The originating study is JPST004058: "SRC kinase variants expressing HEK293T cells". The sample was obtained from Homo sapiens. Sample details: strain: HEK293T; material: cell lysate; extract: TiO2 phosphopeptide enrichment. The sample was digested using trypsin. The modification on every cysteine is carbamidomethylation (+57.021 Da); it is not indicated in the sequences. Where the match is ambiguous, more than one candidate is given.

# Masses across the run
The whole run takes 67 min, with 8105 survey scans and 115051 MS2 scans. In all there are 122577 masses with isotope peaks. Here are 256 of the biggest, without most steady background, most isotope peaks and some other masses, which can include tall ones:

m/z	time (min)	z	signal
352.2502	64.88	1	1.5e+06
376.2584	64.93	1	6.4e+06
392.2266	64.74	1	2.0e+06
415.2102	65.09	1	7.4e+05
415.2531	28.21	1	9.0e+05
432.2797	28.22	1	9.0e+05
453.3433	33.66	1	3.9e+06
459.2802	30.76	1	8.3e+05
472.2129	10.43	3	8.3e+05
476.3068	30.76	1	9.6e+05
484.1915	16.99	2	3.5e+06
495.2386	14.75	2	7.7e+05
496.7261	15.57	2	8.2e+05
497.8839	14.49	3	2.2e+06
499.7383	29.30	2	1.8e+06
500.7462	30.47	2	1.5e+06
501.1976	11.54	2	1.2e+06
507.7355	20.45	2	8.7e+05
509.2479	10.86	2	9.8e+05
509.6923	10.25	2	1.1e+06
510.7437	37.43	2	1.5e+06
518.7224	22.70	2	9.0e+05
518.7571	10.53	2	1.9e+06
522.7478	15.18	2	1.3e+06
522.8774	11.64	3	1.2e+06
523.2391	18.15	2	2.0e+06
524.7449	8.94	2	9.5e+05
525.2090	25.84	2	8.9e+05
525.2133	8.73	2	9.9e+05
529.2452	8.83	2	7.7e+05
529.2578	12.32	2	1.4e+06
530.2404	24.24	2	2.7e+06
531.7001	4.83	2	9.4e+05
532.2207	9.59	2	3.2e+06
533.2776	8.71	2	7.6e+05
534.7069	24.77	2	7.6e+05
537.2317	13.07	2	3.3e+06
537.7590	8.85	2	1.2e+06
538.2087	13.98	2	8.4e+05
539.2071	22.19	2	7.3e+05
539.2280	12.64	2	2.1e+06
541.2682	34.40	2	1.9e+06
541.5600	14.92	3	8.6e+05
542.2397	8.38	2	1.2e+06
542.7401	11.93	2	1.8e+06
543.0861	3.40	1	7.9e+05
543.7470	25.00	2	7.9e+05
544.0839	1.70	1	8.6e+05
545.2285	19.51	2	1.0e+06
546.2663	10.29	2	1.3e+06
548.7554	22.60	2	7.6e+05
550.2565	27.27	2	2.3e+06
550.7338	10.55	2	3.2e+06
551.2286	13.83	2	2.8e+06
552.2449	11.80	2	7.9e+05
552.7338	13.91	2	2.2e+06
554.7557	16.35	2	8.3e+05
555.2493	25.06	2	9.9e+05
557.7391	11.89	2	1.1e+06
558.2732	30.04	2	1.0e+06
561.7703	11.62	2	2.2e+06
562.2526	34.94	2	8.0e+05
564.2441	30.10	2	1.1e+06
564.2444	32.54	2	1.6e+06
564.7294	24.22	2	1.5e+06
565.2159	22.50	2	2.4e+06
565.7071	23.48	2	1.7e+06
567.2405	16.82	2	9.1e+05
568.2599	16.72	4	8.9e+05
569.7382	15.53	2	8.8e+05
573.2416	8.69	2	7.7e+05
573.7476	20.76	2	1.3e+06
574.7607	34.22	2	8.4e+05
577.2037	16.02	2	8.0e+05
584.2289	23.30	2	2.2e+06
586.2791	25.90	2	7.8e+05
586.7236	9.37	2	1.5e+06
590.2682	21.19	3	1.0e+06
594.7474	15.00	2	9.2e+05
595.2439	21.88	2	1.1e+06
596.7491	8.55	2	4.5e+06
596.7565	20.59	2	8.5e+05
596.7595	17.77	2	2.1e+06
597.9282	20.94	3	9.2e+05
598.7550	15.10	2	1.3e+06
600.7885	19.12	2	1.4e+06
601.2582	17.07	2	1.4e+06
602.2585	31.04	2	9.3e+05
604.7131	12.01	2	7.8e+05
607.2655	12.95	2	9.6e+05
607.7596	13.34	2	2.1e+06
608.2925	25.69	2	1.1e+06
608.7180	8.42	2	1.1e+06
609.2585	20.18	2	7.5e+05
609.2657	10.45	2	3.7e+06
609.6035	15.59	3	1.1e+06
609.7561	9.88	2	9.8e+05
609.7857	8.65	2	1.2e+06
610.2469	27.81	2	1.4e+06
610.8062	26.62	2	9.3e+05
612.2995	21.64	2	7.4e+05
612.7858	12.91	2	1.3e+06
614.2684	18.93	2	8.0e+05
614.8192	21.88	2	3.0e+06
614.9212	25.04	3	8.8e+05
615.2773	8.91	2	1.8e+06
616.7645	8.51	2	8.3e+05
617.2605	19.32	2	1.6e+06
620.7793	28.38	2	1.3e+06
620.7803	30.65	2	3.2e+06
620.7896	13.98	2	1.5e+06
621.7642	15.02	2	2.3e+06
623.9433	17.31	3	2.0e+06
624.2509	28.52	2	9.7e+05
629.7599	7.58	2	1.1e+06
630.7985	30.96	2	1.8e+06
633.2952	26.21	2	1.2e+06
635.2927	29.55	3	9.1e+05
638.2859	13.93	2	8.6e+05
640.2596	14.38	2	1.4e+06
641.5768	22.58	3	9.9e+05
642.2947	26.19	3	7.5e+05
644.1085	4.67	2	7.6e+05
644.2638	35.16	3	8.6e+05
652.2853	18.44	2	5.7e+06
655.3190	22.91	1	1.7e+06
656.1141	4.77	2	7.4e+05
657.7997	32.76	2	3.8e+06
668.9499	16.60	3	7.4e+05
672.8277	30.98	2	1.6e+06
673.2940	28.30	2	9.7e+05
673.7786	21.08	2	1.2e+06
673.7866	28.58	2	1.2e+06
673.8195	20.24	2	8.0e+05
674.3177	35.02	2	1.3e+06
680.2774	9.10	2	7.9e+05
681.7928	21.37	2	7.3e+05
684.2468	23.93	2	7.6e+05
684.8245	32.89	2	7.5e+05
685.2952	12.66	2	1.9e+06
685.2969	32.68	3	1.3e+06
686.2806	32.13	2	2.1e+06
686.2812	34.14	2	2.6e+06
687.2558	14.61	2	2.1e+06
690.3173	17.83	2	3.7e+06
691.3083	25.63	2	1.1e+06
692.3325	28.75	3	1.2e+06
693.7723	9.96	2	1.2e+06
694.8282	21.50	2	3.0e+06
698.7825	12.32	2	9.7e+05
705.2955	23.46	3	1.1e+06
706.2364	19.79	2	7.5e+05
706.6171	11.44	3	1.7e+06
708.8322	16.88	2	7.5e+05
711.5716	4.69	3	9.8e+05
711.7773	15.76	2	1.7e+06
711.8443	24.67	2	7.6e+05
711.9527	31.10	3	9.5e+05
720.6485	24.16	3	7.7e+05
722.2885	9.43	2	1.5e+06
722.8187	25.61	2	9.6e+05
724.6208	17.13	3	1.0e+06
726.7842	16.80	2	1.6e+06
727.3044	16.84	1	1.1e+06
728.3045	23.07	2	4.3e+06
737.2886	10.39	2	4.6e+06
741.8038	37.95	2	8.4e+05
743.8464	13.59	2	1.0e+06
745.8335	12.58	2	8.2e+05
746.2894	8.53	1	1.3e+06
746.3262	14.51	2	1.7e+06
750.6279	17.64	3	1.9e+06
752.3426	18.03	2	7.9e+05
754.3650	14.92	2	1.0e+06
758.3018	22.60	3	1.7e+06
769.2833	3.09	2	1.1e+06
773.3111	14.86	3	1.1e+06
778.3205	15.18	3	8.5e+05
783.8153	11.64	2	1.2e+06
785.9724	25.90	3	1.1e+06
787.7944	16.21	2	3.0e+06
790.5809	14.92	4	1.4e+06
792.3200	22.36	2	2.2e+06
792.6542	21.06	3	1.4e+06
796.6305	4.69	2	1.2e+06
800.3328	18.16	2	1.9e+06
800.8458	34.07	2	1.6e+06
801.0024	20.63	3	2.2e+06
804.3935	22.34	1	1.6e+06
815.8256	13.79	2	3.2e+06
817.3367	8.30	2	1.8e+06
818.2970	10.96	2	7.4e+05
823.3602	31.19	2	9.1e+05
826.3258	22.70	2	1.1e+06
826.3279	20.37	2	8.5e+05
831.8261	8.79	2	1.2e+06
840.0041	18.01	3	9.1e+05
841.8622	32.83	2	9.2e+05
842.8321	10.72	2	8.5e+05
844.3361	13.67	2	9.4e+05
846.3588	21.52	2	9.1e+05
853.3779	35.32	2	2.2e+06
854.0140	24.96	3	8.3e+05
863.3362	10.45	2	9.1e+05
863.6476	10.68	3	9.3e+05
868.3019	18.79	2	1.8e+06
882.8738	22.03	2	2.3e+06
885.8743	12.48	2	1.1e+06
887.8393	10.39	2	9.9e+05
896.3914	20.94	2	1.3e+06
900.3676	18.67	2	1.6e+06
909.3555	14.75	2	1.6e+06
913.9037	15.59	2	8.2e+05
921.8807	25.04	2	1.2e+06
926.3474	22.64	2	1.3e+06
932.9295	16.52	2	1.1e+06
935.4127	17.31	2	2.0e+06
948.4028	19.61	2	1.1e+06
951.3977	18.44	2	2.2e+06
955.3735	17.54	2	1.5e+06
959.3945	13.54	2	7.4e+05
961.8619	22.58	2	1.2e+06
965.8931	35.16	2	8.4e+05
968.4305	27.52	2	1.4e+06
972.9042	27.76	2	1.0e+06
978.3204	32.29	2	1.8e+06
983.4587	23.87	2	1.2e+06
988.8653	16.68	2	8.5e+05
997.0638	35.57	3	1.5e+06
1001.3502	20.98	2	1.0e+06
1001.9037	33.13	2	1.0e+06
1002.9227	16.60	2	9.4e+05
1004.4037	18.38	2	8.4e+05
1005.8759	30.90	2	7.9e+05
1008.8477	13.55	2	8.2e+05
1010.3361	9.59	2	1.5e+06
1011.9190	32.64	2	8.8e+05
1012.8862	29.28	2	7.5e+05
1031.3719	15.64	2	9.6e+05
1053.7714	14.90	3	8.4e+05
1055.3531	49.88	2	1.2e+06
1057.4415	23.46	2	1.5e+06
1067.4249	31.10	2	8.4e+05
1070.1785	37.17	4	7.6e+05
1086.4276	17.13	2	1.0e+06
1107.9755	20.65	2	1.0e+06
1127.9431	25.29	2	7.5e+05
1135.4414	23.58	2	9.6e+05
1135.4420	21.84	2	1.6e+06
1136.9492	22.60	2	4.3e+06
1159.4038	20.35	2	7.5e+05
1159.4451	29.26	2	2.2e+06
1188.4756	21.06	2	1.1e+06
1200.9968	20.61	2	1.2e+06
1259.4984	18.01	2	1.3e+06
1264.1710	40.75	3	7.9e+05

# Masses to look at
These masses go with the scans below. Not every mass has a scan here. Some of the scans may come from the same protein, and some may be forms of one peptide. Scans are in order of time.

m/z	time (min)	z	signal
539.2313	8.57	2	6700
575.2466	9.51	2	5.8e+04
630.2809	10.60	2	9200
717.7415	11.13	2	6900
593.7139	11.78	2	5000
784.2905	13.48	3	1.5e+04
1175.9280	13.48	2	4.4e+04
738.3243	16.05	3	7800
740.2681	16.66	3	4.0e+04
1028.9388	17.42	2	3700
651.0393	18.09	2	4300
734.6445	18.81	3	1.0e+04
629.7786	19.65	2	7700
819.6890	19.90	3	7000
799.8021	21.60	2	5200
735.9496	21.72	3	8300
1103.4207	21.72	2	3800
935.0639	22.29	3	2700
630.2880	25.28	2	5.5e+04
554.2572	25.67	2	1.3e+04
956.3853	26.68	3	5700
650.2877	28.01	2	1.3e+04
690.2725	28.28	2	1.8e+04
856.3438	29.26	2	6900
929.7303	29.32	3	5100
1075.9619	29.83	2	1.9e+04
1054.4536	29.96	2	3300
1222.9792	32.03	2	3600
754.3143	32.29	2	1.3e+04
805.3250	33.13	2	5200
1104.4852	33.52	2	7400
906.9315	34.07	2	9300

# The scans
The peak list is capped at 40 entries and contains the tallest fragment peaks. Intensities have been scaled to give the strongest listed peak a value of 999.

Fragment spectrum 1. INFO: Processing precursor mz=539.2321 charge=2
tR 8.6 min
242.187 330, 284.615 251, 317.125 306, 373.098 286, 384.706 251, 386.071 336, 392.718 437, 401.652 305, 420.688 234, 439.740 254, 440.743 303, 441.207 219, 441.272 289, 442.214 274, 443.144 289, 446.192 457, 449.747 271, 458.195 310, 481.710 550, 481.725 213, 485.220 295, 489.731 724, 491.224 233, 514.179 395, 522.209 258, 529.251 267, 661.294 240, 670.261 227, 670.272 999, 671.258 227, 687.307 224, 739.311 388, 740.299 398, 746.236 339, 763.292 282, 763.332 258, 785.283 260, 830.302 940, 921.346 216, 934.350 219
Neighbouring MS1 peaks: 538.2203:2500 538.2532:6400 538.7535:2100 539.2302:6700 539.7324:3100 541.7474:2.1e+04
ID: RY(ph)NVGCTK (medium)
Protein: Polyhomeotic-like protein 2 (PHC2, Q8IXK0), if the peptide is right
Fragment annotation: {"b5": 670.27, "b6": 830.30, "b3": 514.18, "y6-NH3": 661.29, "y7": 921.35}

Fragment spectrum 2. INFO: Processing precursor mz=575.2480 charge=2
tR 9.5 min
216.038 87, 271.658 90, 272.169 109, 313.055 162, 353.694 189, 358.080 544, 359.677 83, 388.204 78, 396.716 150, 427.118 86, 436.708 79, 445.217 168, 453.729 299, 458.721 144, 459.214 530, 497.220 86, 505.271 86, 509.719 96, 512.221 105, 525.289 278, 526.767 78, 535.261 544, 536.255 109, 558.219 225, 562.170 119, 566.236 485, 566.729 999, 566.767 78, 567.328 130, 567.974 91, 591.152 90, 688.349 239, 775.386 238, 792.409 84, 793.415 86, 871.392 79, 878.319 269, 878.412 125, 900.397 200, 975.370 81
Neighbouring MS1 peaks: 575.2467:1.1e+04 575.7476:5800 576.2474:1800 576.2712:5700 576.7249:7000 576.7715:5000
ID: Y(ph)NSYNRPR (high)
Protein: Zinc finger CCCH domain-containing protein 4 (ZC3H4, Q9UPT8)
Fragment annotation: {"prec-NH3²⁺": 566.73, "b2": 358.08, "prec-H2O²⁺": 566.24, "y7²⁺": 453.73, "y4-NH3": 525.29, "b6": 878.32, "y5-NH3": 688.35, "y6-NH3": 775.39, "y7-NH3²⁺": 445.22, "y2": 272.17, "y4²⁺": 271.66, "b4-NH3": 591.15, "a1": 216.04, "y6 13C": 793.42, "y6": 792.41, "b7": 975.37}

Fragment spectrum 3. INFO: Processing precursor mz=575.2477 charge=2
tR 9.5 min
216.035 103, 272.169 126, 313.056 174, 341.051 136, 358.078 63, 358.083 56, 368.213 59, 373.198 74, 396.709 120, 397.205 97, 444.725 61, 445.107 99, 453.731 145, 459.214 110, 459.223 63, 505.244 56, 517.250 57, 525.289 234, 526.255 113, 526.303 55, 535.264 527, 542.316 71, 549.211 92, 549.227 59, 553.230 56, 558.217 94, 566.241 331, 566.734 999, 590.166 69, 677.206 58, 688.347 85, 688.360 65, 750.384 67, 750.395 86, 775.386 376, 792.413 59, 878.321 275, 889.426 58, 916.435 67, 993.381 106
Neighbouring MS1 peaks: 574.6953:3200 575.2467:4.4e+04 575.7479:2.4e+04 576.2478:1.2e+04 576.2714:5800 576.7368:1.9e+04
Same precursor as scan 2 and at about the same time. Shared peaks include that scan's b2, b6, y2, y6 and y7²⁺.
ID: Y(ph)NSYNRPR (high)
Protein: Zinc finger CCCH domain-containing protein 4 (ZC3H4, Q9UPT8)
Fragment annotation: {"prec-NH3²⁺": 566.73, "y6-NH3": 775.39, "prec-H2O²⁺": 566.24, "b6": 878.32, "y4-NH3": 525.29, "y7²⁺": 453.73, "b2-NH3": 341.05, "y2": 272.17, "y6²⁺": 396.71, "prec-H3PO4²⁺": 526.26, "b3": 445.11, "y5-NH3": 688.35, "y4": 542.32, "b4-H2O": 590.17, "b2": 358.08, "y7-H2O²⁺": 444.73, "y6": 792.41, "y7-NH3": 889.43}

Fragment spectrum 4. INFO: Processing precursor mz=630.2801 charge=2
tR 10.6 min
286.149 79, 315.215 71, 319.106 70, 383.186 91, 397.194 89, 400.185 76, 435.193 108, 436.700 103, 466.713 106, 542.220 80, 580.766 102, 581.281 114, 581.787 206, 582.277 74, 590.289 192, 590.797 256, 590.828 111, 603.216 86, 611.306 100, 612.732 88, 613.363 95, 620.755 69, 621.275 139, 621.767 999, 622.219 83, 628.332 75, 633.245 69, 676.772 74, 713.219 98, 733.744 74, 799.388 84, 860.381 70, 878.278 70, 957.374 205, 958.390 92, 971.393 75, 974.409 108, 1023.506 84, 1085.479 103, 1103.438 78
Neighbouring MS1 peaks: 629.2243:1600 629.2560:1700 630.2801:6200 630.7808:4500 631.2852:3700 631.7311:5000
ID: RENLNSY(ph)QR (fairly high)
Protein: Pre-mRNA-splicing factor CWC22 homolog (CWC22, Q9HCG8)
Fragment annotation: {"prec-NH3²⁺": 621.77, "b7": 957.37, "prec-H2O²⁺": 621.28, "prec-H3PO4²⁺": 581.28, "y7": 974.41, "b2": 286.15, "y8": 1103.44, "y6": 860.38, "y4": 633.25}

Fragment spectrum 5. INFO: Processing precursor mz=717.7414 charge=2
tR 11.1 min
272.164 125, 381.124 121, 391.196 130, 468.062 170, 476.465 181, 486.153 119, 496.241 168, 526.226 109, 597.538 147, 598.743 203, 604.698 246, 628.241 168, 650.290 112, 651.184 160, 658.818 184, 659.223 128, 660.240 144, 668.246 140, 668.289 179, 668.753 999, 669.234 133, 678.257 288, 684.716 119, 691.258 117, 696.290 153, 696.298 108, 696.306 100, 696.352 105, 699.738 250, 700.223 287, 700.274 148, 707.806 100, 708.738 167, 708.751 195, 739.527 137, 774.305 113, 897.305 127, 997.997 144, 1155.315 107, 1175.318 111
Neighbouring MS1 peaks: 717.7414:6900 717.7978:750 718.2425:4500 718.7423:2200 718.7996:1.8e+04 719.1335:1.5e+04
ID: GRS(ph)Y(ph)DSSMESR (very low) or GRSY(ph)DS(ph)SMESR (very low) or GRSY(ph)DSS(ph)MESR (very low) or GRSY(ph)DSSMES(ph)R (very low)
Same sequence; the site is what is uncertain.
Protein: Pre-mRNA-splicing factor CWC22 homolog (CWC22, Q9HCG8)
Fragment annotation (first sequence): {"prec-H3PO4²⁺": 668.75, "prec-H2O²⁺": 708.74, "y3": 391.20, "b3": 381.12, "y6": 696.30, "b9-H2O": 1155.32}

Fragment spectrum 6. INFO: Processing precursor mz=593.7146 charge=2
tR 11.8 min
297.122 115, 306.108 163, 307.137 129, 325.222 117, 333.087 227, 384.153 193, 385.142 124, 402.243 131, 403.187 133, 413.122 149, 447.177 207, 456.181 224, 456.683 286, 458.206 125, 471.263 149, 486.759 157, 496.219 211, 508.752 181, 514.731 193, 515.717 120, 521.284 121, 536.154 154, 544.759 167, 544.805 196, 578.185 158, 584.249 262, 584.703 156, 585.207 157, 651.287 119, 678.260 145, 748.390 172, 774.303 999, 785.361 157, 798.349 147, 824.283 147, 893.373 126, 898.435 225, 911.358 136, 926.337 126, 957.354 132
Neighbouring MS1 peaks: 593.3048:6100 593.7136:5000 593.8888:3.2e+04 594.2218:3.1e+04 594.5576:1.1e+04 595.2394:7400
ID: CDHPVCY(ph)R (high)
Protein: E3 ubiquitin-protein ligase ZNF598 (ZNF598, Q86UK7)
Fragment annotation: {"y5": 774.30, "y6²⁺": 456.18, "y3": 578.19, "prec-NH3²⁺": 585.21, "prec-H2O²⁺": 584.70, "b3": 413.12, "y6": 911.36, "b6²⁺": 385.14}

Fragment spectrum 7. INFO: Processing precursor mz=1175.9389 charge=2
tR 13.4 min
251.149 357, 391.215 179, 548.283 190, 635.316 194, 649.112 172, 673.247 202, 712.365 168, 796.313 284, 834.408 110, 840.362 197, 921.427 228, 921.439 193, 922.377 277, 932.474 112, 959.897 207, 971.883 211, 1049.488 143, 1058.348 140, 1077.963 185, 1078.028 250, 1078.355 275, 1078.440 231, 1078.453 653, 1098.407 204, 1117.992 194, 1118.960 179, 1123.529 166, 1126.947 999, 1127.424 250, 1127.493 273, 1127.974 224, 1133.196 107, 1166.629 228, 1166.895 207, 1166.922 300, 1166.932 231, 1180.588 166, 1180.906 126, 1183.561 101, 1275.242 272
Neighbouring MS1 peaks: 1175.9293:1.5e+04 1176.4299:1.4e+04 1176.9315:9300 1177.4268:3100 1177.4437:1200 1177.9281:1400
ID: HLDGEEDGS(ph)S(ph)DQSQASGTTGGR (fairly high)
Protein: Melanoma-associated antigen D2 (MAGED2, Q9UNF1)
Fragment annotation: {"prec-H3PO4²⁺": 1126.95, "b2": 251.15, "prec-H2O²⁺": 1166.92, "b7": 796.31, "y21-H2O²⁺": 1098.41, "y7": 635.32, "y10": 921.44, "y6": 548.28, "y11": 1049.49, "y9": 834.41}

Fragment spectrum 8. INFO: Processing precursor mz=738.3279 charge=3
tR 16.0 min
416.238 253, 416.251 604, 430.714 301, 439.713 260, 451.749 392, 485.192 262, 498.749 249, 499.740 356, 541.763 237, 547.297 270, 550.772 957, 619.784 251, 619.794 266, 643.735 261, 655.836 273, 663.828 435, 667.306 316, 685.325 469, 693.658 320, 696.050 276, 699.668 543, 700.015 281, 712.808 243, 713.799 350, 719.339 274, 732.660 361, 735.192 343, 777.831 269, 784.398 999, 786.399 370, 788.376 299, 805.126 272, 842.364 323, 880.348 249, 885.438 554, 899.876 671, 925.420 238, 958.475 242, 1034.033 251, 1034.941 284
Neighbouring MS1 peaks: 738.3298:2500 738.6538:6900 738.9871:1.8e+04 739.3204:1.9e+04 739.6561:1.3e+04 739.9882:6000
ID: RNPETSVTQS(ph)SSAQDEPATK (very low) or RNPETSVTQSS(ph)SAQDEPATK (very low) or RNPETSVTQSSS(ph)AQDEPATK (very low)
Same sequence; the site is what is uncertain.
Protein: Pre-mRNA-splicing factor CWC22 homolog (CWC22, Q9HCG8)
Fragment annotation (first sequence): {"b7": 784.40, "y4": 416.25, "b8": 885.44, "b6": 685.33, "prec-NH3³⁺": 732.66, "b6-H2O": 667.31, "y7": 788.38, "b9-NH3²⁺": 498.75, "b10-H3PO4²⁺": 541.76}

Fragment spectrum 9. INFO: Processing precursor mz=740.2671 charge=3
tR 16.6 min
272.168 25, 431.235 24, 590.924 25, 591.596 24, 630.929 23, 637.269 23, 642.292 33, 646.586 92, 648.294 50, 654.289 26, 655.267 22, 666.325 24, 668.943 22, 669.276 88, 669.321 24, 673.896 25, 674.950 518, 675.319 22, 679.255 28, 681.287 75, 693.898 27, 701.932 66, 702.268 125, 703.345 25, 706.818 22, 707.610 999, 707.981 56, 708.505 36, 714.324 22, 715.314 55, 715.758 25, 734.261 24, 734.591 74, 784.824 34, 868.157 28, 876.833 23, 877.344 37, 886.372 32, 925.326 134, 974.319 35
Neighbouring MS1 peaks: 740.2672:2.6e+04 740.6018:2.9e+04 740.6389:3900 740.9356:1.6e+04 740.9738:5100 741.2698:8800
ID: NS(ph)S(ph)PEDRYEEQERS(ph)PR (low)
Protein: Pre-mRNA-splicing factor CWC22 homolog (CWC22, Q9HCG8), if the peptide is right
Fragment annotation: {"prec-H3PO4³⁺": 707.61, "b14-H3PO4²⁺": 925.33, "y14³⁺": 646.59, "prec-NH3³⁺": 734.59, "y10²⁺": 715.31, "b14²⁺": 974.32, "y2": 272.17, "prec-H2O³⁺": 734.26, "y10-H3PO4²⁺": 666.33, "y9²⁺": 637.27}

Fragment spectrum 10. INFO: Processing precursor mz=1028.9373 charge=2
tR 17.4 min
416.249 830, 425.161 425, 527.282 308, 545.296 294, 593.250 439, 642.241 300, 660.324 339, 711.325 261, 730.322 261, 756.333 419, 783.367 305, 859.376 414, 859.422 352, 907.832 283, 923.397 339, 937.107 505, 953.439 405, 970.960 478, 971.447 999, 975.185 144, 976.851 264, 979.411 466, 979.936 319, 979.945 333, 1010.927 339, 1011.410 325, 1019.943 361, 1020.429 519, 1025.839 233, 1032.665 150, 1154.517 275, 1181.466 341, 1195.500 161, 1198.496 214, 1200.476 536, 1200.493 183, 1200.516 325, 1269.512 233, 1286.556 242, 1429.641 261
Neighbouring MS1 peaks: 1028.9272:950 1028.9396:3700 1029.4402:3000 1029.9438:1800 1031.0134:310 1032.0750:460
ID: NPETSVTQS(ph)SSAQDEPATK (low) or NPETSVTQSSS(ph)AQDEPATK (very low) or NPETSVTQSS(ph)SAQDEPATK (very low)
Same sequence; the site is what is uncertain.
Protein: Pre-mRNA-splicing factor CWC22 homolog (CWC22, Q9HCG8)
Fragment annotation (first sequence): {"y4": 416.25, "y11": 1200.48, "prec-NH3²⁺": 1020.43, "prec-H2O²⁺": 1019.94, "y8": 859.42, "y6": 660.32, "y17²⁺": 923.40, "prec-H3PO4²⁺": 979.95, "y5-H2O": 527.28, "y5": 545.30, "b12": 1269.51}

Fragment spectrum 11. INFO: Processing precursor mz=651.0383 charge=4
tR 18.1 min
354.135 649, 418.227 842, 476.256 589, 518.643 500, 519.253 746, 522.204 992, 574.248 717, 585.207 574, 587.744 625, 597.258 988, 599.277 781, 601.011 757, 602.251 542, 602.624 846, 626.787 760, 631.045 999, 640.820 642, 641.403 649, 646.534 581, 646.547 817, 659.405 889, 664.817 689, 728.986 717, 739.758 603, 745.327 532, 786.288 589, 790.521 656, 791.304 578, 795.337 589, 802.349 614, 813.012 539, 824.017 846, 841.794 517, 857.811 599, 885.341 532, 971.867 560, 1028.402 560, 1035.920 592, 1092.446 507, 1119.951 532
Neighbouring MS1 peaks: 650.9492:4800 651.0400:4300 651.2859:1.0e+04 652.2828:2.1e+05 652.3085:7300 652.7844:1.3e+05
ID: LSSEHY(ph)SSQSHGNSMTELKPSSK (low)
Protein: AF4/FMR2 family member 4 (AFF4, Q9UHB7), if the peptide is right
Fragment annotation: {"y6": 659.41, "y4": 418.23, "y19³⁺": 728.99, "y6-H2O": 641.40, "prec-H2O⁴⁺": 646.53, "b14²⁺": 791.30, "b10-NH3²⁺": 585.21, "b17²⁺": 971.87, "b18²⁺": 1028.40, "b19²⁺": 1092.45}

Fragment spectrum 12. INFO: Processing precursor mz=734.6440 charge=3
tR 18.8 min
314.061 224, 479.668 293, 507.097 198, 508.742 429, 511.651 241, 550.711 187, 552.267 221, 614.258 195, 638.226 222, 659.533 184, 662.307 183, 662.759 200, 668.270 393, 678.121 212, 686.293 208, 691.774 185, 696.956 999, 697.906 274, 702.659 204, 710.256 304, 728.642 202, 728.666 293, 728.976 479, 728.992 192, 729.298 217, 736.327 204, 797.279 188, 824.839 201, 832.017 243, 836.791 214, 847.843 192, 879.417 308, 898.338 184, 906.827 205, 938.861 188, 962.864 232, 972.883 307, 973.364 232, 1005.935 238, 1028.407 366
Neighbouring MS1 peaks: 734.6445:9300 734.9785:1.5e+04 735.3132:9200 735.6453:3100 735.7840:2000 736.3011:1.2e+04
ID: LSSEHY(ph)SSQSHGNSMTELK (medium)
Protein: AF4/FMR2 family member 4 (AFF4, Q9UHB7), if the peptide is right
Fragment annotation: {"prec-NH3³⁺": 728.98, "y9²⁺": 508.74, "b18²⁺": 1028.41, "y8": 879.42, "b17-H2O²⁺": 962.86, "y10²⁺": 552.27, "prec-H2O³⁺": 728.64, "y14²⁺": 824.84, "b6": 797.28, "b16-H2O²⁺": 898.34}

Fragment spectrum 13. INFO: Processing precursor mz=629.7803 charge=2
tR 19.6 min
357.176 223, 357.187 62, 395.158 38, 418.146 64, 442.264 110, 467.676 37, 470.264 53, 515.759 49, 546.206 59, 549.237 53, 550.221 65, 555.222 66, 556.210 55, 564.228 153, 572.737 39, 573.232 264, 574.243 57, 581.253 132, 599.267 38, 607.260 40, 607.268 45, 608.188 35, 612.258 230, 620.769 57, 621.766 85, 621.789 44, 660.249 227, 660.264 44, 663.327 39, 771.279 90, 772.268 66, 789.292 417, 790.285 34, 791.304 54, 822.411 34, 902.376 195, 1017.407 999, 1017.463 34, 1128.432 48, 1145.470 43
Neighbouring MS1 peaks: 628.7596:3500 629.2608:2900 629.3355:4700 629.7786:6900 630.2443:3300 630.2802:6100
ID: LQDLENQY(ph)R (high)
Protein: Kinesin-like protein KIF1C (KIF1C, O43896)
Fragment annotation: {"y7": 1017.41, "y5": 789.29, "y8²⁺": 573.23, "y4": 660.25, "b3": 357.18, "y6": 902.38, "y8-H2O²⁺": 564.23, "a4": 442.26, "y5-H2O": 771.28, "y5-NH3": 772.27, "y2": 418.15, "y3": 546.21, "prec-H2O²⁺": 620.77, "b4": 470.26, "y8-NH3": 1128.43, "y8": 1145.47}

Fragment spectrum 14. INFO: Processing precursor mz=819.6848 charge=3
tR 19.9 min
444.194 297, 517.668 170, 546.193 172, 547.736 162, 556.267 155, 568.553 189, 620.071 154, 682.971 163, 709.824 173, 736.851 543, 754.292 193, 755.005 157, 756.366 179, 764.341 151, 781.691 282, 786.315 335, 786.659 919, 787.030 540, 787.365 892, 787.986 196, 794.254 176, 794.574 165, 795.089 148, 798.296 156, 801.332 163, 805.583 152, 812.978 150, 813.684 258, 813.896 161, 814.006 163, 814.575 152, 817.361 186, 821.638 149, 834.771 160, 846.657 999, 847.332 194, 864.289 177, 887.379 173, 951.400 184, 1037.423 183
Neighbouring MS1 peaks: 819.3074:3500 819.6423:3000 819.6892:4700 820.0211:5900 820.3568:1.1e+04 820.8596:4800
ID: VPAQCTVPSHPQST(ph)PVHS(ph)PDR (very low) or VPAQCTVPS(ph)HPQSTPVHS(ph)PDR (very low) or VPAQCTVPSHPQS(ph)TPVHS(ph)PDR (very low)
Same sequence; the site is what is uncertain.
Protein: DNA helicase MCM9 (MCM9, Q9NXL9), if the peptide is right
Fragment annotation (first sequence): {"y20³⁺": 786.66, "prec-H3PO4³⁺ 13C": 787.37, "b14-H3PO4²⁺": 736.85, "prec-H3PO4³⁺": 787.03, "y7²⁺": 444.19, "prec-H2O³⁺": 813.68, "y16²⁺": 951.40, "b7": 756.37, "y7": 887.38, "prec-NH3³⁺": 814.01}

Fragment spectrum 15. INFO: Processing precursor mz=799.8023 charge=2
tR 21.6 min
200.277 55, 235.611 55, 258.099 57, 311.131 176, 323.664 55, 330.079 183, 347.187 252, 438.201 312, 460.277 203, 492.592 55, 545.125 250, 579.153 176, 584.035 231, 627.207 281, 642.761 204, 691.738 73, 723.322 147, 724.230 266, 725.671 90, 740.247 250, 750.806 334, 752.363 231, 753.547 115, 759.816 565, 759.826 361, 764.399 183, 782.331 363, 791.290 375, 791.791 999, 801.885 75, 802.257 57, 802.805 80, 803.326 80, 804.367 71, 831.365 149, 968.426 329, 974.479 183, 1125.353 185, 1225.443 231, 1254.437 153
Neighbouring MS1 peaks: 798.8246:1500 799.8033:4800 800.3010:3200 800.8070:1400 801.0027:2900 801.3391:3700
ID: NY(ph)SADHY(ph)LQEAK (fairly high) or NYS(ph)ADHY(ph)LQEAK (very low)
Same sequence; the site is what is uncertain.
Protein: AF4/FMR2 family member 4 (AFF4, Q9UHB7)
Fragment annotation (first sequence): {"prec-NH3²⁺": 791.29, "prec-H3PO4²⁺": 750.81, "y7": 968.43, "y3": 347.19, "a2": 330.08, "y6": 831.37}

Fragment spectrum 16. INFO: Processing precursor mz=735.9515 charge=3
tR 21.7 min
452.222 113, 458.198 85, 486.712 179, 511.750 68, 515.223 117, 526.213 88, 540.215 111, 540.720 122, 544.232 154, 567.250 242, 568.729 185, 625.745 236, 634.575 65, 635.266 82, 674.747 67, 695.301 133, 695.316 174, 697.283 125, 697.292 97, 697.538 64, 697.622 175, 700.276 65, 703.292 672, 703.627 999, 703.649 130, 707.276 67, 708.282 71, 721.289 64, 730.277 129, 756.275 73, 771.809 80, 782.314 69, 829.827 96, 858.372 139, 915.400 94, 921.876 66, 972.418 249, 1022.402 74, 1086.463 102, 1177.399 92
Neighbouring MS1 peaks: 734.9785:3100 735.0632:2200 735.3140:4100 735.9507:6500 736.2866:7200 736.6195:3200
ID: HQGGWTDGGS(ph)GGGGGYQDGGYR (fairly high)
Protein: Protein FAM98A (FAM98A, Q8NCA5)
Fragment annotation: {"prec-H3PO4³⁺ 13C": 703.63, "prec-H3PO4³⁺": 703.29, "y9": 972.42, "y5": 567.25, "b15-H3PO4²⁺": 625.75, "b13-H3PO4²⁺": 568.73, "y9²⁺": 486.71, "y6": 695.32, "y7": 858.37, "prec-NH3³⁺": 730.28, "b12-H3PO4²⁺ 13C": 540.72, "y10²⁺": 515.22, "y4": 452.22, "b12-H3PO4²⁺": 540.22, "y11": 1086.46, "y8": 915.40, "b12": 1177.40, "y8²⁺": 458.20, "y14-H3PO4²⁺": 635.27, "y17-H3PO4²⁺": 771.81, "b11-H3PO4": 1022.40, "b16²⁺": 756.28, "b7": 782.31, "b15²⁺": 674.75, "b16-H3PO4²⁺": 707.28, "y20-H3PO4²⁺": 921.88, "y16-H3PO4²⁺": 721.29}

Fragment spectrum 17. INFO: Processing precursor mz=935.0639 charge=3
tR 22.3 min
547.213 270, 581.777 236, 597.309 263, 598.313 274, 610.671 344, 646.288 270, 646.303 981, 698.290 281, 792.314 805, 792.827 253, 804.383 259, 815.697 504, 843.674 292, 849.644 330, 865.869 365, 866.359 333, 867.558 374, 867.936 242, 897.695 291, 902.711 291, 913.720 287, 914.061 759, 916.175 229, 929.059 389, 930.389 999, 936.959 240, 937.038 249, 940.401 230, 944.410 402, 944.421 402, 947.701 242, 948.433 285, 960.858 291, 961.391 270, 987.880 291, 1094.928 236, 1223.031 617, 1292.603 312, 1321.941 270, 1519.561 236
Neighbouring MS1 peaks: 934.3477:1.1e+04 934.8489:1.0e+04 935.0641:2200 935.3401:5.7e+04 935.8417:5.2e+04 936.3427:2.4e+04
ID: LPQQDHTTTTDSEM(ox)EEPY(ph)LQESK (low) or LPQQDHTTTTDSEM(ox)EEPYLQES(ph)K (very low)
Same sequence; the site is what is uncertain.
Protein: Polyhomeotic-like protein 2 (PHC2, Q8IXK0), if the peptide is right
Fragment annotation (first sequence): {"b16²⁺": 930.39, "y7": 944.41, "prec-H2O³⁺": 929.06, "b15²⁺": 865.87, "b14-NH3²⁺": 792.83}

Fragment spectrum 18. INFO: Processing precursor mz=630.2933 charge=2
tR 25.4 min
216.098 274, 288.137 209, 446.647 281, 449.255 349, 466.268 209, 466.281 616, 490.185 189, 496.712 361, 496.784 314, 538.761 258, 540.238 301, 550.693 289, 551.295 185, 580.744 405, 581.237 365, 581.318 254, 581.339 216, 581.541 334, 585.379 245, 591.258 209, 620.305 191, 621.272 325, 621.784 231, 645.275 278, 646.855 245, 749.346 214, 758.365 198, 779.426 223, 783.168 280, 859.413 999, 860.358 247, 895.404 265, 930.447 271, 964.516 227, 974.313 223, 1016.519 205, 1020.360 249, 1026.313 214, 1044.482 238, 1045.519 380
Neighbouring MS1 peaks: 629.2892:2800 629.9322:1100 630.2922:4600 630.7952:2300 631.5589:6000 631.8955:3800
ID: SQNATLY(ph)LNR (high)
Protein: Gem-associated protein 4 (GEMIN4, P57678)
Fragment annotation: {"y6": 859.41, "y4": 645.28, "b2": 216.10, "y7": 930.45, "y8": 1044.48, "prec-NH3²⁺": 621.78, "y5": 758.37}

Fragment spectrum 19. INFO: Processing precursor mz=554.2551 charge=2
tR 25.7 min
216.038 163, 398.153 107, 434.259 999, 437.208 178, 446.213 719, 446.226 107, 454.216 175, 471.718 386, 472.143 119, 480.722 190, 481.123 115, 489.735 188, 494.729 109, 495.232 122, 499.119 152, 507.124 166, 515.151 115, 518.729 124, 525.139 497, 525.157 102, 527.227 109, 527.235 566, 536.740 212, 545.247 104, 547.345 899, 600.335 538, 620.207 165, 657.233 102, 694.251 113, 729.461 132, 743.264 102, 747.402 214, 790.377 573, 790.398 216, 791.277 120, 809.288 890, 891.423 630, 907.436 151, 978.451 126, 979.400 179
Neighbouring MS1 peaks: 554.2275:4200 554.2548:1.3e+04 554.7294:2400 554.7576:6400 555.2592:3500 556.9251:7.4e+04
ID: ESTY(ph)LSSLK (high)
Protein: NGFI-A-binding protein 2 (NAB2, Q15742)
Fragment annotation: {"y4": 434.26, "y5": 547.35, "y7²⁺": 446.21, "y7": 891.42, "y6": 790.38, "y8-H2O²⁺": 480.72, "y8²⁺": 489.74, "y7-H2O²⁺": 437.21, "y8": 978.45, "prec-H2O²⁺": 545.25, "b6-H2O": 743.26}

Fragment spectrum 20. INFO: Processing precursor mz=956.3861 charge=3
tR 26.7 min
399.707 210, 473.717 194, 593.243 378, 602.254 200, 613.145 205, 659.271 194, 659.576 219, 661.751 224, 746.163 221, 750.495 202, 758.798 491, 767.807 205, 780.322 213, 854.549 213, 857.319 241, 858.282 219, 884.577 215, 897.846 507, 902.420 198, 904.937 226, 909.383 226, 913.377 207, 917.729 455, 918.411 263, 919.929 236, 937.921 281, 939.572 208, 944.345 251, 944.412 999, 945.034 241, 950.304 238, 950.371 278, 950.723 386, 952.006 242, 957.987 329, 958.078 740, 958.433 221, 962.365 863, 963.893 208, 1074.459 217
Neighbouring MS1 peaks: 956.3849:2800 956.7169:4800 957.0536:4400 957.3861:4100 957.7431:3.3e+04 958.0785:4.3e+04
ID: LPQQDHTTTTDS(ph)EMEEPY(ph)LQESK (very low) or LPQQDHT(ph)TTTDSEMEEPY(ph)LQESK (very low) or LPQQDHTT(ph)TTDSEMEEPY(ph)LQESK (very low) or LPQQDHTTT(ph)TDSEMEEPY(ph)LQESK (very low)
Same sequence; the site is what is uncertain.
Protein: Polyhomeotic-like protein 2 (PHC2, Q8IXK0), if the peptide is right
Fragment annotation (first sequence): {"y7": 944.41, "b16²⁺": 962.37, "b15²⁺": 897.85, "b13-H2O²⁺": 758.80, "prec-NH3³⁺": 950.72, "y9-NH3²⁺": 593.24, "prec-H2O³⁺": 950.37, "b16-H3PO4²⁺": 913.38, "b13²⁺": 767.81}

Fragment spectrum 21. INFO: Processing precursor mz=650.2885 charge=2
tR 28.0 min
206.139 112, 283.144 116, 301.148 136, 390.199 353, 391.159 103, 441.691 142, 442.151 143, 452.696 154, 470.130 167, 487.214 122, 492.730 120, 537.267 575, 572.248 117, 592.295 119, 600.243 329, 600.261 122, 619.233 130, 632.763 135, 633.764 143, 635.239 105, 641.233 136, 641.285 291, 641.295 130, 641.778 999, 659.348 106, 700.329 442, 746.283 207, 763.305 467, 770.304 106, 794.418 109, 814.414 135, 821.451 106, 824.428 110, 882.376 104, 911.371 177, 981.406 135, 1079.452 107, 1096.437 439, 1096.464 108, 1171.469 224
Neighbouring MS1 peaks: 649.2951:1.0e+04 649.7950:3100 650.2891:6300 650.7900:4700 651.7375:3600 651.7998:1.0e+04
ID: KY(ph)DIYFADGK (high)
Protein: E3 ubiquitin-protein ligase ZNF598 (ZNF598, Q86UK7)
Fragment annotation: {"prec-NH3²⁺": 641.78, "y5": 537.27, "b5": 763.31, "y6": 700.33, "b8": 1096.44, "y4": 390.20, "b4": 600.24, "prec-H2O²⁺": 641.29, "y9": 1171.47, "b5-NH3": 746.28, "b3-NH3": 470.13, "y3-H2O": 301.15, "b7": 981.41, "a4": 572.25, "int FADG": 391.16}

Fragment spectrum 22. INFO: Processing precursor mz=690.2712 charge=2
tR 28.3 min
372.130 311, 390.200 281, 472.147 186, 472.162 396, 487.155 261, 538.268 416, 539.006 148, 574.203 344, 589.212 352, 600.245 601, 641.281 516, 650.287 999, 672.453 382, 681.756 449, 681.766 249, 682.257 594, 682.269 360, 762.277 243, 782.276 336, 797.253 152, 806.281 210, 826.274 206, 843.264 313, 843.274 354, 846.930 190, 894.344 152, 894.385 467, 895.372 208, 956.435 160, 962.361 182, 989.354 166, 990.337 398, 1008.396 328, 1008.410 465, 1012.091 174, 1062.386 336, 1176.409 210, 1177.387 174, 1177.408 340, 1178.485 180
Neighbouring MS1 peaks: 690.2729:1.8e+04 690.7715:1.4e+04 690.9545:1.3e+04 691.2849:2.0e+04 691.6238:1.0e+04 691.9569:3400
Relative to scan 21, this peptide measures about 79.97 Da heavier. The peaks in common include scan 21's b4 and y4. Shifted by that mass: that scan's b5 to 843.27, b8 to 1176.41.
ID: KY(ph)DIY(ph)FADGK (high)
Protein: E3 ubiquitin-protein ligase ZNF598 (ZNF598, Q86UK7)
Fragment annotation: {"b4": 600.25, "prec-NH3²⁺ 13C": 682.26, "prec-H3PO4²⁺": 641.28, "y8": 1008.41, "prec-NH3²⁺": 681.76, "b6": 990.34, "b5": 843.27, "b2": 372.13, "y4": 390.20, "b3": 487.16, "y6-H2O": 762.28, "b8": 1176.41, "int Y(ph)DI": 472.15}

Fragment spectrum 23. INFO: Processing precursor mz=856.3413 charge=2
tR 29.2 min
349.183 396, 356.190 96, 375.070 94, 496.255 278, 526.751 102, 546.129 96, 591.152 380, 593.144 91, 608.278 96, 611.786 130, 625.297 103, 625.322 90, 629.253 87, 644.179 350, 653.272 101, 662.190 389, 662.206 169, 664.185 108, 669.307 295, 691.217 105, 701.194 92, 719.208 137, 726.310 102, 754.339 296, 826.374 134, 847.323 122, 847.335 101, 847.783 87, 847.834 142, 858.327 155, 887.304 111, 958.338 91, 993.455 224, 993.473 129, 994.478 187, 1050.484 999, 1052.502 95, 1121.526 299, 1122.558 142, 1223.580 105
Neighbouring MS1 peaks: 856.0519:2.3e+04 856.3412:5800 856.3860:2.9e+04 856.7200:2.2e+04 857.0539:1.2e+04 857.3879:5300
ID: Y(ph)MDTAGPAAEEFSSR (high)
Protein: Homeobox protein Hox-A13 (HOXA13, P31271)
Fragment annotation: {"y10": 1050.48, "y3": 349.18, "b5": 662.19, "b4": 591.15, "b5-H2O": 644.18, "y11": 1121.53, "y6": 754.34, "y13²⁺": 669.31, "y4": 496.26, "y9": 993.46, "prec-NH3²⁺": 847.83, "b6": 719.21, "y12²⁺": 611.79, "b8": 887.30, "a6": 691.22, "y5": 625.30, "y14-NH3²⁺": 726.31, "prec-H2O²⁺": 847.34, "y5-NH3": 608.28, "b6-H2O": 701.19, "b9": 958.34}

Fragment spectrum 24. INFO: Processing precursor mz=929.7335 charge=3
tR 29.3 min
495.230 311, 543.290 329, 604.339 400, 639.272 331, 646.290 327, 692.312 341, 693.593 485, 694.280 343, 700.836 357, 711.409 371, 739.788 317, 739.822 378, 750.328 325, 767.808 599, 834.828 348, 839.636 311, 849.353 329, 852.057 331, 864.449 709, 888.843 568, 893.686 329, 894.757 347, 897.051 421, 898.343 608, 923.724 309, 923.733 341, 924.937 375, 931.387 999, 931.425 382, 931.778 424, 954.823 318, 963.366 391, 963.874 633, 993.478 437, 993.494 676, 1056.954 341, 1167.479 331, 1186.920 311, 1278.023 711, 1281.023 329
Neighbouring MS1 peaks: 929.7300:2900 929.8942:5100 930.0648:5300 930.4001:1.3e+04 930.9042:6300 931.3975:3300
ID: LPQQDHTTTTDS(ph)EMEEPYLQESK (very low) or LPQQDHT(ph)TTTDSEMEEPYLQESK (very low) or LPQQDHTT(ph)TTDSEMEEPYLQESK (very low) or LPQQDHTTT(ph)TDSEMEEPYLQESK (very low)
Same sequence; the site is what is uncertain.
Protein: Polyhomeotic-like protein 2 (PHC2, Q8IXK0), if the peptide is right
Fragment annotation (first sequence): {"y7": 864.45, "y8": 993.49, "b13²⁺": 767.81, "b15-H2O²⁺": 888.84, "y5": 604.34, "b12-H2O²⁺": 694.28, "prec-H2O³⁺": 923.72}

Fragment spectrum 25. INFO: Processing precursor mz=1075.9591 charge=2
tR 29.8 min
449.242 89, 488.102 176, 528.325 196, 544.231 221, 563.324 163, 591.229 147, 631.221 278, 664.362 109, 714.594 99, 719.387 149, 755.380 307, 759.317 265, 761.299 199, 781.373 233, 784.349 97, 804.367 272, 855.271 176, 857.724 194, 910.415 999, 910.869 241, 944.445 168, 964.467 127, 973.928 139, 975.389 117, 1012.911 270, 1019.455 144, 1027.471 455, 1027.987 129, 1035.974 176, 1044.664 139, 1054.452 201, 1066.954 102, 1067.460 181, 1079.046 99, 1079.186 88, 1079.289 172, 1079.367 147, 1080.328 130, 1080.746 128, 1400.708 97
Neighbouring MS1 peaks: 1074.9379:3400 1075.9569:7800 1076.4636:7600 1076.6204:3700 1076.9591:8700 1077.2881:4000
ID: DTDPDSKPFS(ph)LQETYEAK (low) or DTDPDSKPFSLQET(ph)YEAK (very low)
Same sequence; the site is what is uncertain.
Protein: Septin-11 (SEPTIN11, Q9NVA2) (or a close relative), if the peptide is right
Fragment annotation (first sequence): {"y15²⁺": 910.42, "y13-H3PO4²⁺": 755.38, "b6": 631.22, "y13²⁺": 804.37, "b7": 759.32, "prec-NH3²⁺": 1067.46, "y8-NH3": 964.47, "prec-H2O²⁺": 1066.95}

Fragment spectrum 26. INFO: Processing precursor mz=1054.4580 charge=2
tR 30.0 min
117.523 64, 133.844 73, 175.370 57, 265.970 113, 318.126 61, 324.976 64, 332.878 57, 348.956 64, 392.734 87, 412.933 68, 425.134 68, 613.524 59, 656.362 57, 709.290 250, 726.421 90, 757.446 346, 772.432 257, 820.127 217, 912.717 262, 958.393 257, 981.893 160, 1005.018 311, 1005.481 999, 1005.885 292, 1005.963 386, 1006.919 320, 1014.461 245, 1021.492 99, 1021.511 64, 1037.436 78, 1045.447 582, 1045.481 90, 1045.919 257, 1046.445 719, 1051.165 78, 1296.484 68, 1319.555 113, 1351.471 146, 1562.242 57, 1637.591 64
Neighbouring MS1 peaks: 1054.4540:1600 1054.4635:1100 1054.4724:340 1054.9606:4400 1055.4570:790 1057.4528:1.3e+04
ID: EEEPTGWEEPSPES(ph)IRR (low) or EEEPTGWEEPS(ph)PESIRR (very low)
Same sequence; the site is what is uncertain.
Protein: Trinucleotide repeat-containing gene 6A protein (TNRC6A, Q8NDV7), if the peptide is right
Fragment annotation (first sequence): {"prec-H3PO4²⁺": 1005.48, "prec-H2O²⁺": 1045.45, "b8": 958.39, "prec-NH3²⁺": 1045.92, "y8": 1021.49}

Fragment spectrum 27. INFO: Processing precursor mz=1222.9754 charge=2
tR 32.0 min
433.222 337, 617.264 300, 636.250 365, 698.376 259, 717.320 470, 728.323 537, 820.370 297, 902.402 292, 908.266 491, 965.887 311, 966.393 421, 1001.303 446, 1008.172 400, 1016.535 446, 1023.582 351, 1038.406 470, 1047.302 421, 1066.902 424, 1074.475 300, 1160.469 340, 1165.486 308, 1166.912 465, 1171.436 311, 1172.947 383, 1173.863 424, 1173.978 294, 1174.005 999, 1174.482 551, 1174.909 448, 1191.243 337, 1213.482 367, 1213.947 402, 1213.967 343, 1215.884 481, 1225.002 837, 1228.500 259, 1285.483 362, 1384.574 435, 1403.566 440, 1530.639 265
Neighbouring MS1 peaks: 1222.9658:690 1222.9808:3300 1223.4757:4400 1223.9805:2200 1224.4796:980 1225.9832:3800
ID: DVWDTVGEEEGGGAGS(ph)GGGSEEGAR (very low) or DVWDTVGEEEGGGAGSGGGS(ph)EEGAR (very low)
Same sequence; the site is what is uncertain.
Protein: Kinesin-like protein KIF1C (KIF1C, O43896), if the peptide is right
Fragment annotation (first sequence): {"prec-H3PO4²⁺ 13C": 1174.48, "b14-H2O": 1384.57, "y15": 1285.48, "prec-H2O²⁺": 1213.97, "b10": 1160.47, "y13": 1171.44, "y24²⁺": 1165.49, "b5": 617.26, "prec-H3PO4²⁺": 1173.98, "b8": 902.40}

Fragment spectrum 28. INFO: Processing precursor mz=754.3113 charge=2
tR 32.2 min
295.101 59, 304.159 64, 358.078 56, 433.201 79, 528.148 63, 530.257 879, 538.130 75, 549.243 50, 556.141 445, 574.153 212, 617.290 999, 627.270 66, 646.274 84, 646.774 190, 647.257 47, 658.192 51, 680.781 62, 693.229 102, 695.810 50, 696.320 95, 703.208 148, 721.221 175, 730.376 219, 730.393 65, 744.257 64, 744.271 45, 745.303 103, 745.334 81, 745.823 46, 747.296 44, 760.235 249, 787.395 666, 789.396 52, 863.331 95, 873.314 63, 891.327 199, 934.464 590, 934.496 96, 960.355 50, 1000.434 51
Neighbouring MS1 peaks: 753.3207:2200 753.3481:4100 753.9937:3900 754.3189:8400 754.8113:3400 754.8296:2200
ID: ESNY(ph)FGLSPEER (high)
Protein: OTU domain-containing protein 4 (OTUD4, Q01804)
Fragment annotation: {"y5": 617.29, "y4": 530.26, "y7": 787.40, "y8": 934.46, "b4-H2O": 556.14, "b6-H2O": 760.24, "y6": 730.38, "b4": 574.15, "b7": 891.33, "b5": 721.22, "b5-H2O": 703.21, "prec-H2O²⁺": 745.30, "a5": 693.23, "a7": 863.33, "y10²⁺": 646.27, "y3": 433.20, "y2": 304.16, "b7-H2O": 873.31, "y11-H2O²⁺": 680.78, "int NY(ph)": 358.08, "b8-H2O": 960.36}

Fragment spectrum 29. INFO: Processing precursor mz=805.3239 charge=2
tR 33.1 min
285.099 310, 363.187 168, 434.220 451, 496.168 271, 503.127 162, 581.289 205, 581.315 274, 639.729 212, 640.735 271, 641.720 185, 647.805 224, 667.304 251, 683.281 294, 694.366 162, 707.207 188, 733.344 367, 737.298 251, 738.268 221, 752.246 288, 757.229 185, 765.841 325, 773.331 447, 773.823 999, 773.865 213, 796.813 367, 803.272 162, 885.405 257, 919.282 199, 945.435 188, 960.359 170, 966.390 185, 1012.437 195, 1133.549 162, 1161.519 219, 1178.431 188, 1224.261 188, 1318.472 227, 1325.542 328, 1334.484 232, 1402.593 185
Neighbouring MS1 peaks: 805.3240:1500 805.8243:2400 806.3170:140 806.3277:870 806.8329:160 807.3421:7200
ID: HM(ox)EVCY(ph)IFASEK (high)
Protein: Gem-associated protein 4 (GEMIN4, P57678)
Fragment annotation: {"y4": 434.22, "prec-NH3²⁺": 796.81, "y10": 1325.54, "b2": 285.10, "b10": 1334.48, "y5": 581.29, "y3": 363.19, "y6": 694.37}

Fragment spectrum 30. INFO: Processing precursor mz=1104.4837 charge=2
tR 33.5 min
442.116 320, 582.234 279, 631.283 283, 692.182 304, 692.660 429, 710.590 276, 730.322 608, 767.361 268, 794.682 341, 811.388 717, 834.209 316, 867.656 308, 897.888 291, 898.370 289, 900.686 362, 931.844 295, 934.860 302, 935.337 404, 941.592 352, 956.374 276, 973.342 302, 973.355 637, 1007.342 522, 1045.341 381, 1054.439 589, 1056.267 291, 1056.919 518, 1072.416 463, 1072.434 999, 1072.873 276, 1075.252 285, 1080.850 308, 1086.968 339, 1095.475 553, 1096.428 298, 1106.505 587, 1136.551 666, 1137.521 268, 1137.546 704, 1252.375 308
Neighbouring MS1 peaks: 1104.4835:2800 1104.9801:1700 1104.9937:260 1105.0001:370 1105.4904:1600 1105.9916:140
ID: ISDVEGEY(ph)VPVEGDEVTYK (low)
Protein: Calcium-regulated heat-stable protein 1 (CARHSP1, Q9Y2V2), if the peptide is right
Fragment annotation: {"y7": 811.39, "y10 13C": 1137.55, "y10": 1136.55, "b8": 973.36, "b7": 730.32, "prec-H2O²⁺": 1095.48, "b9": 1072.42}

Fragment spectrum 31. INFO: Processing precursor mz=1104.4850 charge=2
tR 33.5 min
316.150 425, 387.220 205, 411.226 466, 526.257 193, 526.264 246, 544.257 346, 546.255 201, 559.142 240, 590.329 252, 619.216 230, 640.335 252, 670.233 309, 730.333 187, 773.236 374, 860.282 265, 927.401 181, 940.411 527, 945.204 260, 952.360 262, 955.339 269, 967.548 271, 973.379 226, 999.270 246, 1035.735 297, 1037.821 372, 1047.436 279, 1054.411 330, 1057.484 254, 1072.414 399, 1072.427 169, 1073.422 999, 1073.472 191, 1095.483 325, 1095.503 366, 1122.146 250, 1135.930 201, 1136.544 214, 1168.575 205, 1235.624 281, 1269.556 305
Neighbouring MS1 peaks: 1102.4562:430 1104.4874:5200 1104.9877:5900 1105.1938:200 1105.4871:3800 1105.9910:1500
ID: ISDVEGEY(ph)VPVEGDEVTYK (fairly high)
Protein: Calcium-regulated heat-stable protein 1 (CARHSP1, Q9Y2V2)
Fragment annotation: {"y8": 940.41, "y3": 411.23, "b3": 316.15, "b5": 544.26, "b9-H2O": 1054.41, "prec-H2O²⁺": 1095.48, "y11": 1235.62, "b8-H2O": 955.34, "int EGEY(ph)": 559.14, "y10": 1136.54, "b5-H2O": 526.26, "b7": 730.33, "b9": 1072.43}

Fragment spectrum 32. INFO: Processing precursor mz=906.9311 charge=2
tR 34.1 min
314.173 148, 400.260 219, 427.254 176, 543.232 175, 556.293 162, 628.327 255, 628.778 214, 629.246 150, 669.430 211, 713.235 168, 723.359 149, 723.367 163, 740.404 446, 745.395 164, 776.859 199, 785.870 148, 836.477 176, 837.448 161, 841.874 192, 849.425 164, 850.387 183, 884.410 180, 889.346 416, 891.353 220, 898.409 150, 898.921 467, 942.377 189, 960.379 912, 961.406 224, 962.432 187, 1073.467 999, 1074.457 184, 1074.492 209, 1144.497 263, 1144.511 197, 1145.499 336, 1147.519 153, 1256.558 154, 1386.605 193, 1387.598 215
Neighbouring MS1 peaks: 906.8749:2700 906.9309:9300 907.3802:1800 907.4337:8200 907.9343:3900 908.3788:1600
ID: IEAINQAIANEY(ph)EVR (high)
Protein: Protein FAM98A (FAM98A, Q8NCA5)
Fragment annotation: {"y8": 1073.47, "y7": 960.38, "b7": 740.40, "y6": 889.35, "y9 13C": 1145.50, "y9": 1144.50, "y11 13C": 1387.60, "y13-H2O²⁺": 776.86, "y11": 1386.61, "y14-NH3²⁺": 841.87, "y7-H2O": 942.38, "y14²⁺": 850.39, "b4": 427.25, "b7-NH3": 723.37, "prec-NH3²⁺": 898.41, "b3": 314.17, "y13²⁺": 785.87}

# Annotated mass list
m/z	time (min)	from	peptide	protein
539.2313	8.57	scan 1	RY(ph)NVGCTK (uncertain)	PHC2, if the peptide is right
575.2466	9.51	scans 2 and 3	Y(ph)NSYNRPR	ZC3H4
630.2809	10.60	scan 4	RENLNSY(ph)QR	CWC22
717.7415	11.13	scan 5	GRS(ph)Y(ph)DSSMESR (site uncertain)	CWC22
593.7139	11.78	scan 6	CDHPVCY(ph)R	ZNF598
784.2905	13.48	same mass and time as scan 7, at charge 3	HLDGEEDGS(ph)S(ph)DQSQASGTTGGR	MAGED2
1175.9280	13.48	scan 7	HLDGEEDGS(ph)S(ph)DQSQASGTTGGR	MAGED2
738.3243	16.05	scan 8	RNPETSVTQS(ph)SSAQDEPATK (site uncertain)	CWC22
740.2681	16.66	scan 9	NS(ph)S(ph)PEDRYEEQERS(ph)PR (only a guess)	CWC22, if the peptide is right
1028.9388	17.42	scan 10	NPETSVTQS(ph)SSAQDEPATK (site uncertain)	CWC22
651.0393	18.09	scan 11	LSSEHY(ph)SSQSHGNSMTELKPSSK (uncertain)	AFF4, if the peptide is right
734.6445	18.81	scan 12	LSSEHY(ph)SSQSHGNSMTELK (uncertain)	AFF4, if the peptide is right
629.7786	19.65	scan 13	LQDLENQY(ph)R	KIF1C
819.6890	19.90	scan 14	VPAQCTVPSHPQST(ph)PVHS(ph)PDR (only a guess)	MCM9, if the peptide is right
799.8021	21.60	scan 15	NY(ph)SADHY(ph)LQEAK (site uncertain)	AFF4
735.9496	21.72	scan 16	HQGGWTDGGS(ph)GGGGGYQDGGYR	FAM98A
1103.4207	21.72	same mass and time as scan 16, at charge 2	HQGGWTDGGS(ph)GGGGGYQDGGYR	FAM98A
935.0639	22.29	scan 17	LPQQDHTTTTDSEM(ox)EEPY(ph)LQESK (uncertain)	PHC2, if the peptide is right
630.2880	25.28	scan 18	SQNATLY(ph)LNR	GEMIN4
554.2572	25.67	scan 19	ESTY(ph)LSSLK	NAB2
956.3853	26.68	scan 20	LPQQDHTTTTDS(ph)EMEEPY(ph)LQESK (only a guess)	PHC2, if the peptide is right
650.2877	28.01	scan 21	KY(ph)DIYFADGK	ZNF598
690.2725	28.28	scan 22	KY(ph)DIY(ph)FADGK	ZNF598
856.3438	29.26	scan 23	Y(ph)MDTAGPAAEEFSSR	HOXA13
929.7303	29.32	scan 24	LPQQDHTTTTDS(ph)EMEEPYLQESK (only a guess)	PHC2, if the peptide is right
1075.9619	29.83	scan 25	DTDPDSKPFS(ph)LQETYEAK (only a guess)	SEPTIN11 (or a close relative), if the peptide is right
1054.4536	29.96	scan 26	EEEPTGWEEPSPES(ph)IRR (only a guess)	TNRC6A, if the peptide is right
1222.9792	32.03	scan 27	DVWDTVGEEEGGGAGS(ph)GGGSEEGAR (only a guess)	KIF1C, if the peptide is right
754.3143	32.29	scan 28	ESNY(ph)FGLSPEER	OTUD4
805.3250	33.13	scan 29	HM(ox)EVCY(ph)IFASEK	GEMIN4
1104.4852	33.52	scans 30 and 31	ISDVEGEY(ph)VPVEGDEVTYK	CARHSP1
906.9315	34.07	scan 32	IEAINQAIANEY(ph)EVR	FAM98A

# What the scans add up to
- Scans 4, 5, 8 and 10: 4 peptides of Pre-mRNA-splicing factor CWC22 homolog (CWC22, Q9HCG8). These scans cover residues 17-25, 59-69 and 97-116 of its 908 residues. Scan 9 may belong here too.
- Scans 6, 21 and 22: 2 peptides of E3 ubiquitin-protein ligase ZNF598 (ZNF598, Q86UK7). These scans cover residues 44-51 and 97-106 of its 904 residues.
- Scans 16 and 32: 2 peptides of Protein FAM98A (FAM98A, Q8NCA5). These scans cover residues 204-218 and 379-400 of its 518 residues.
- Scans 18 and 29: 2 peptides of Gem-associated protein 4 (GEMIN4, P57678). These scans cover residues 356-365 and 418-429 of its 1058 residues.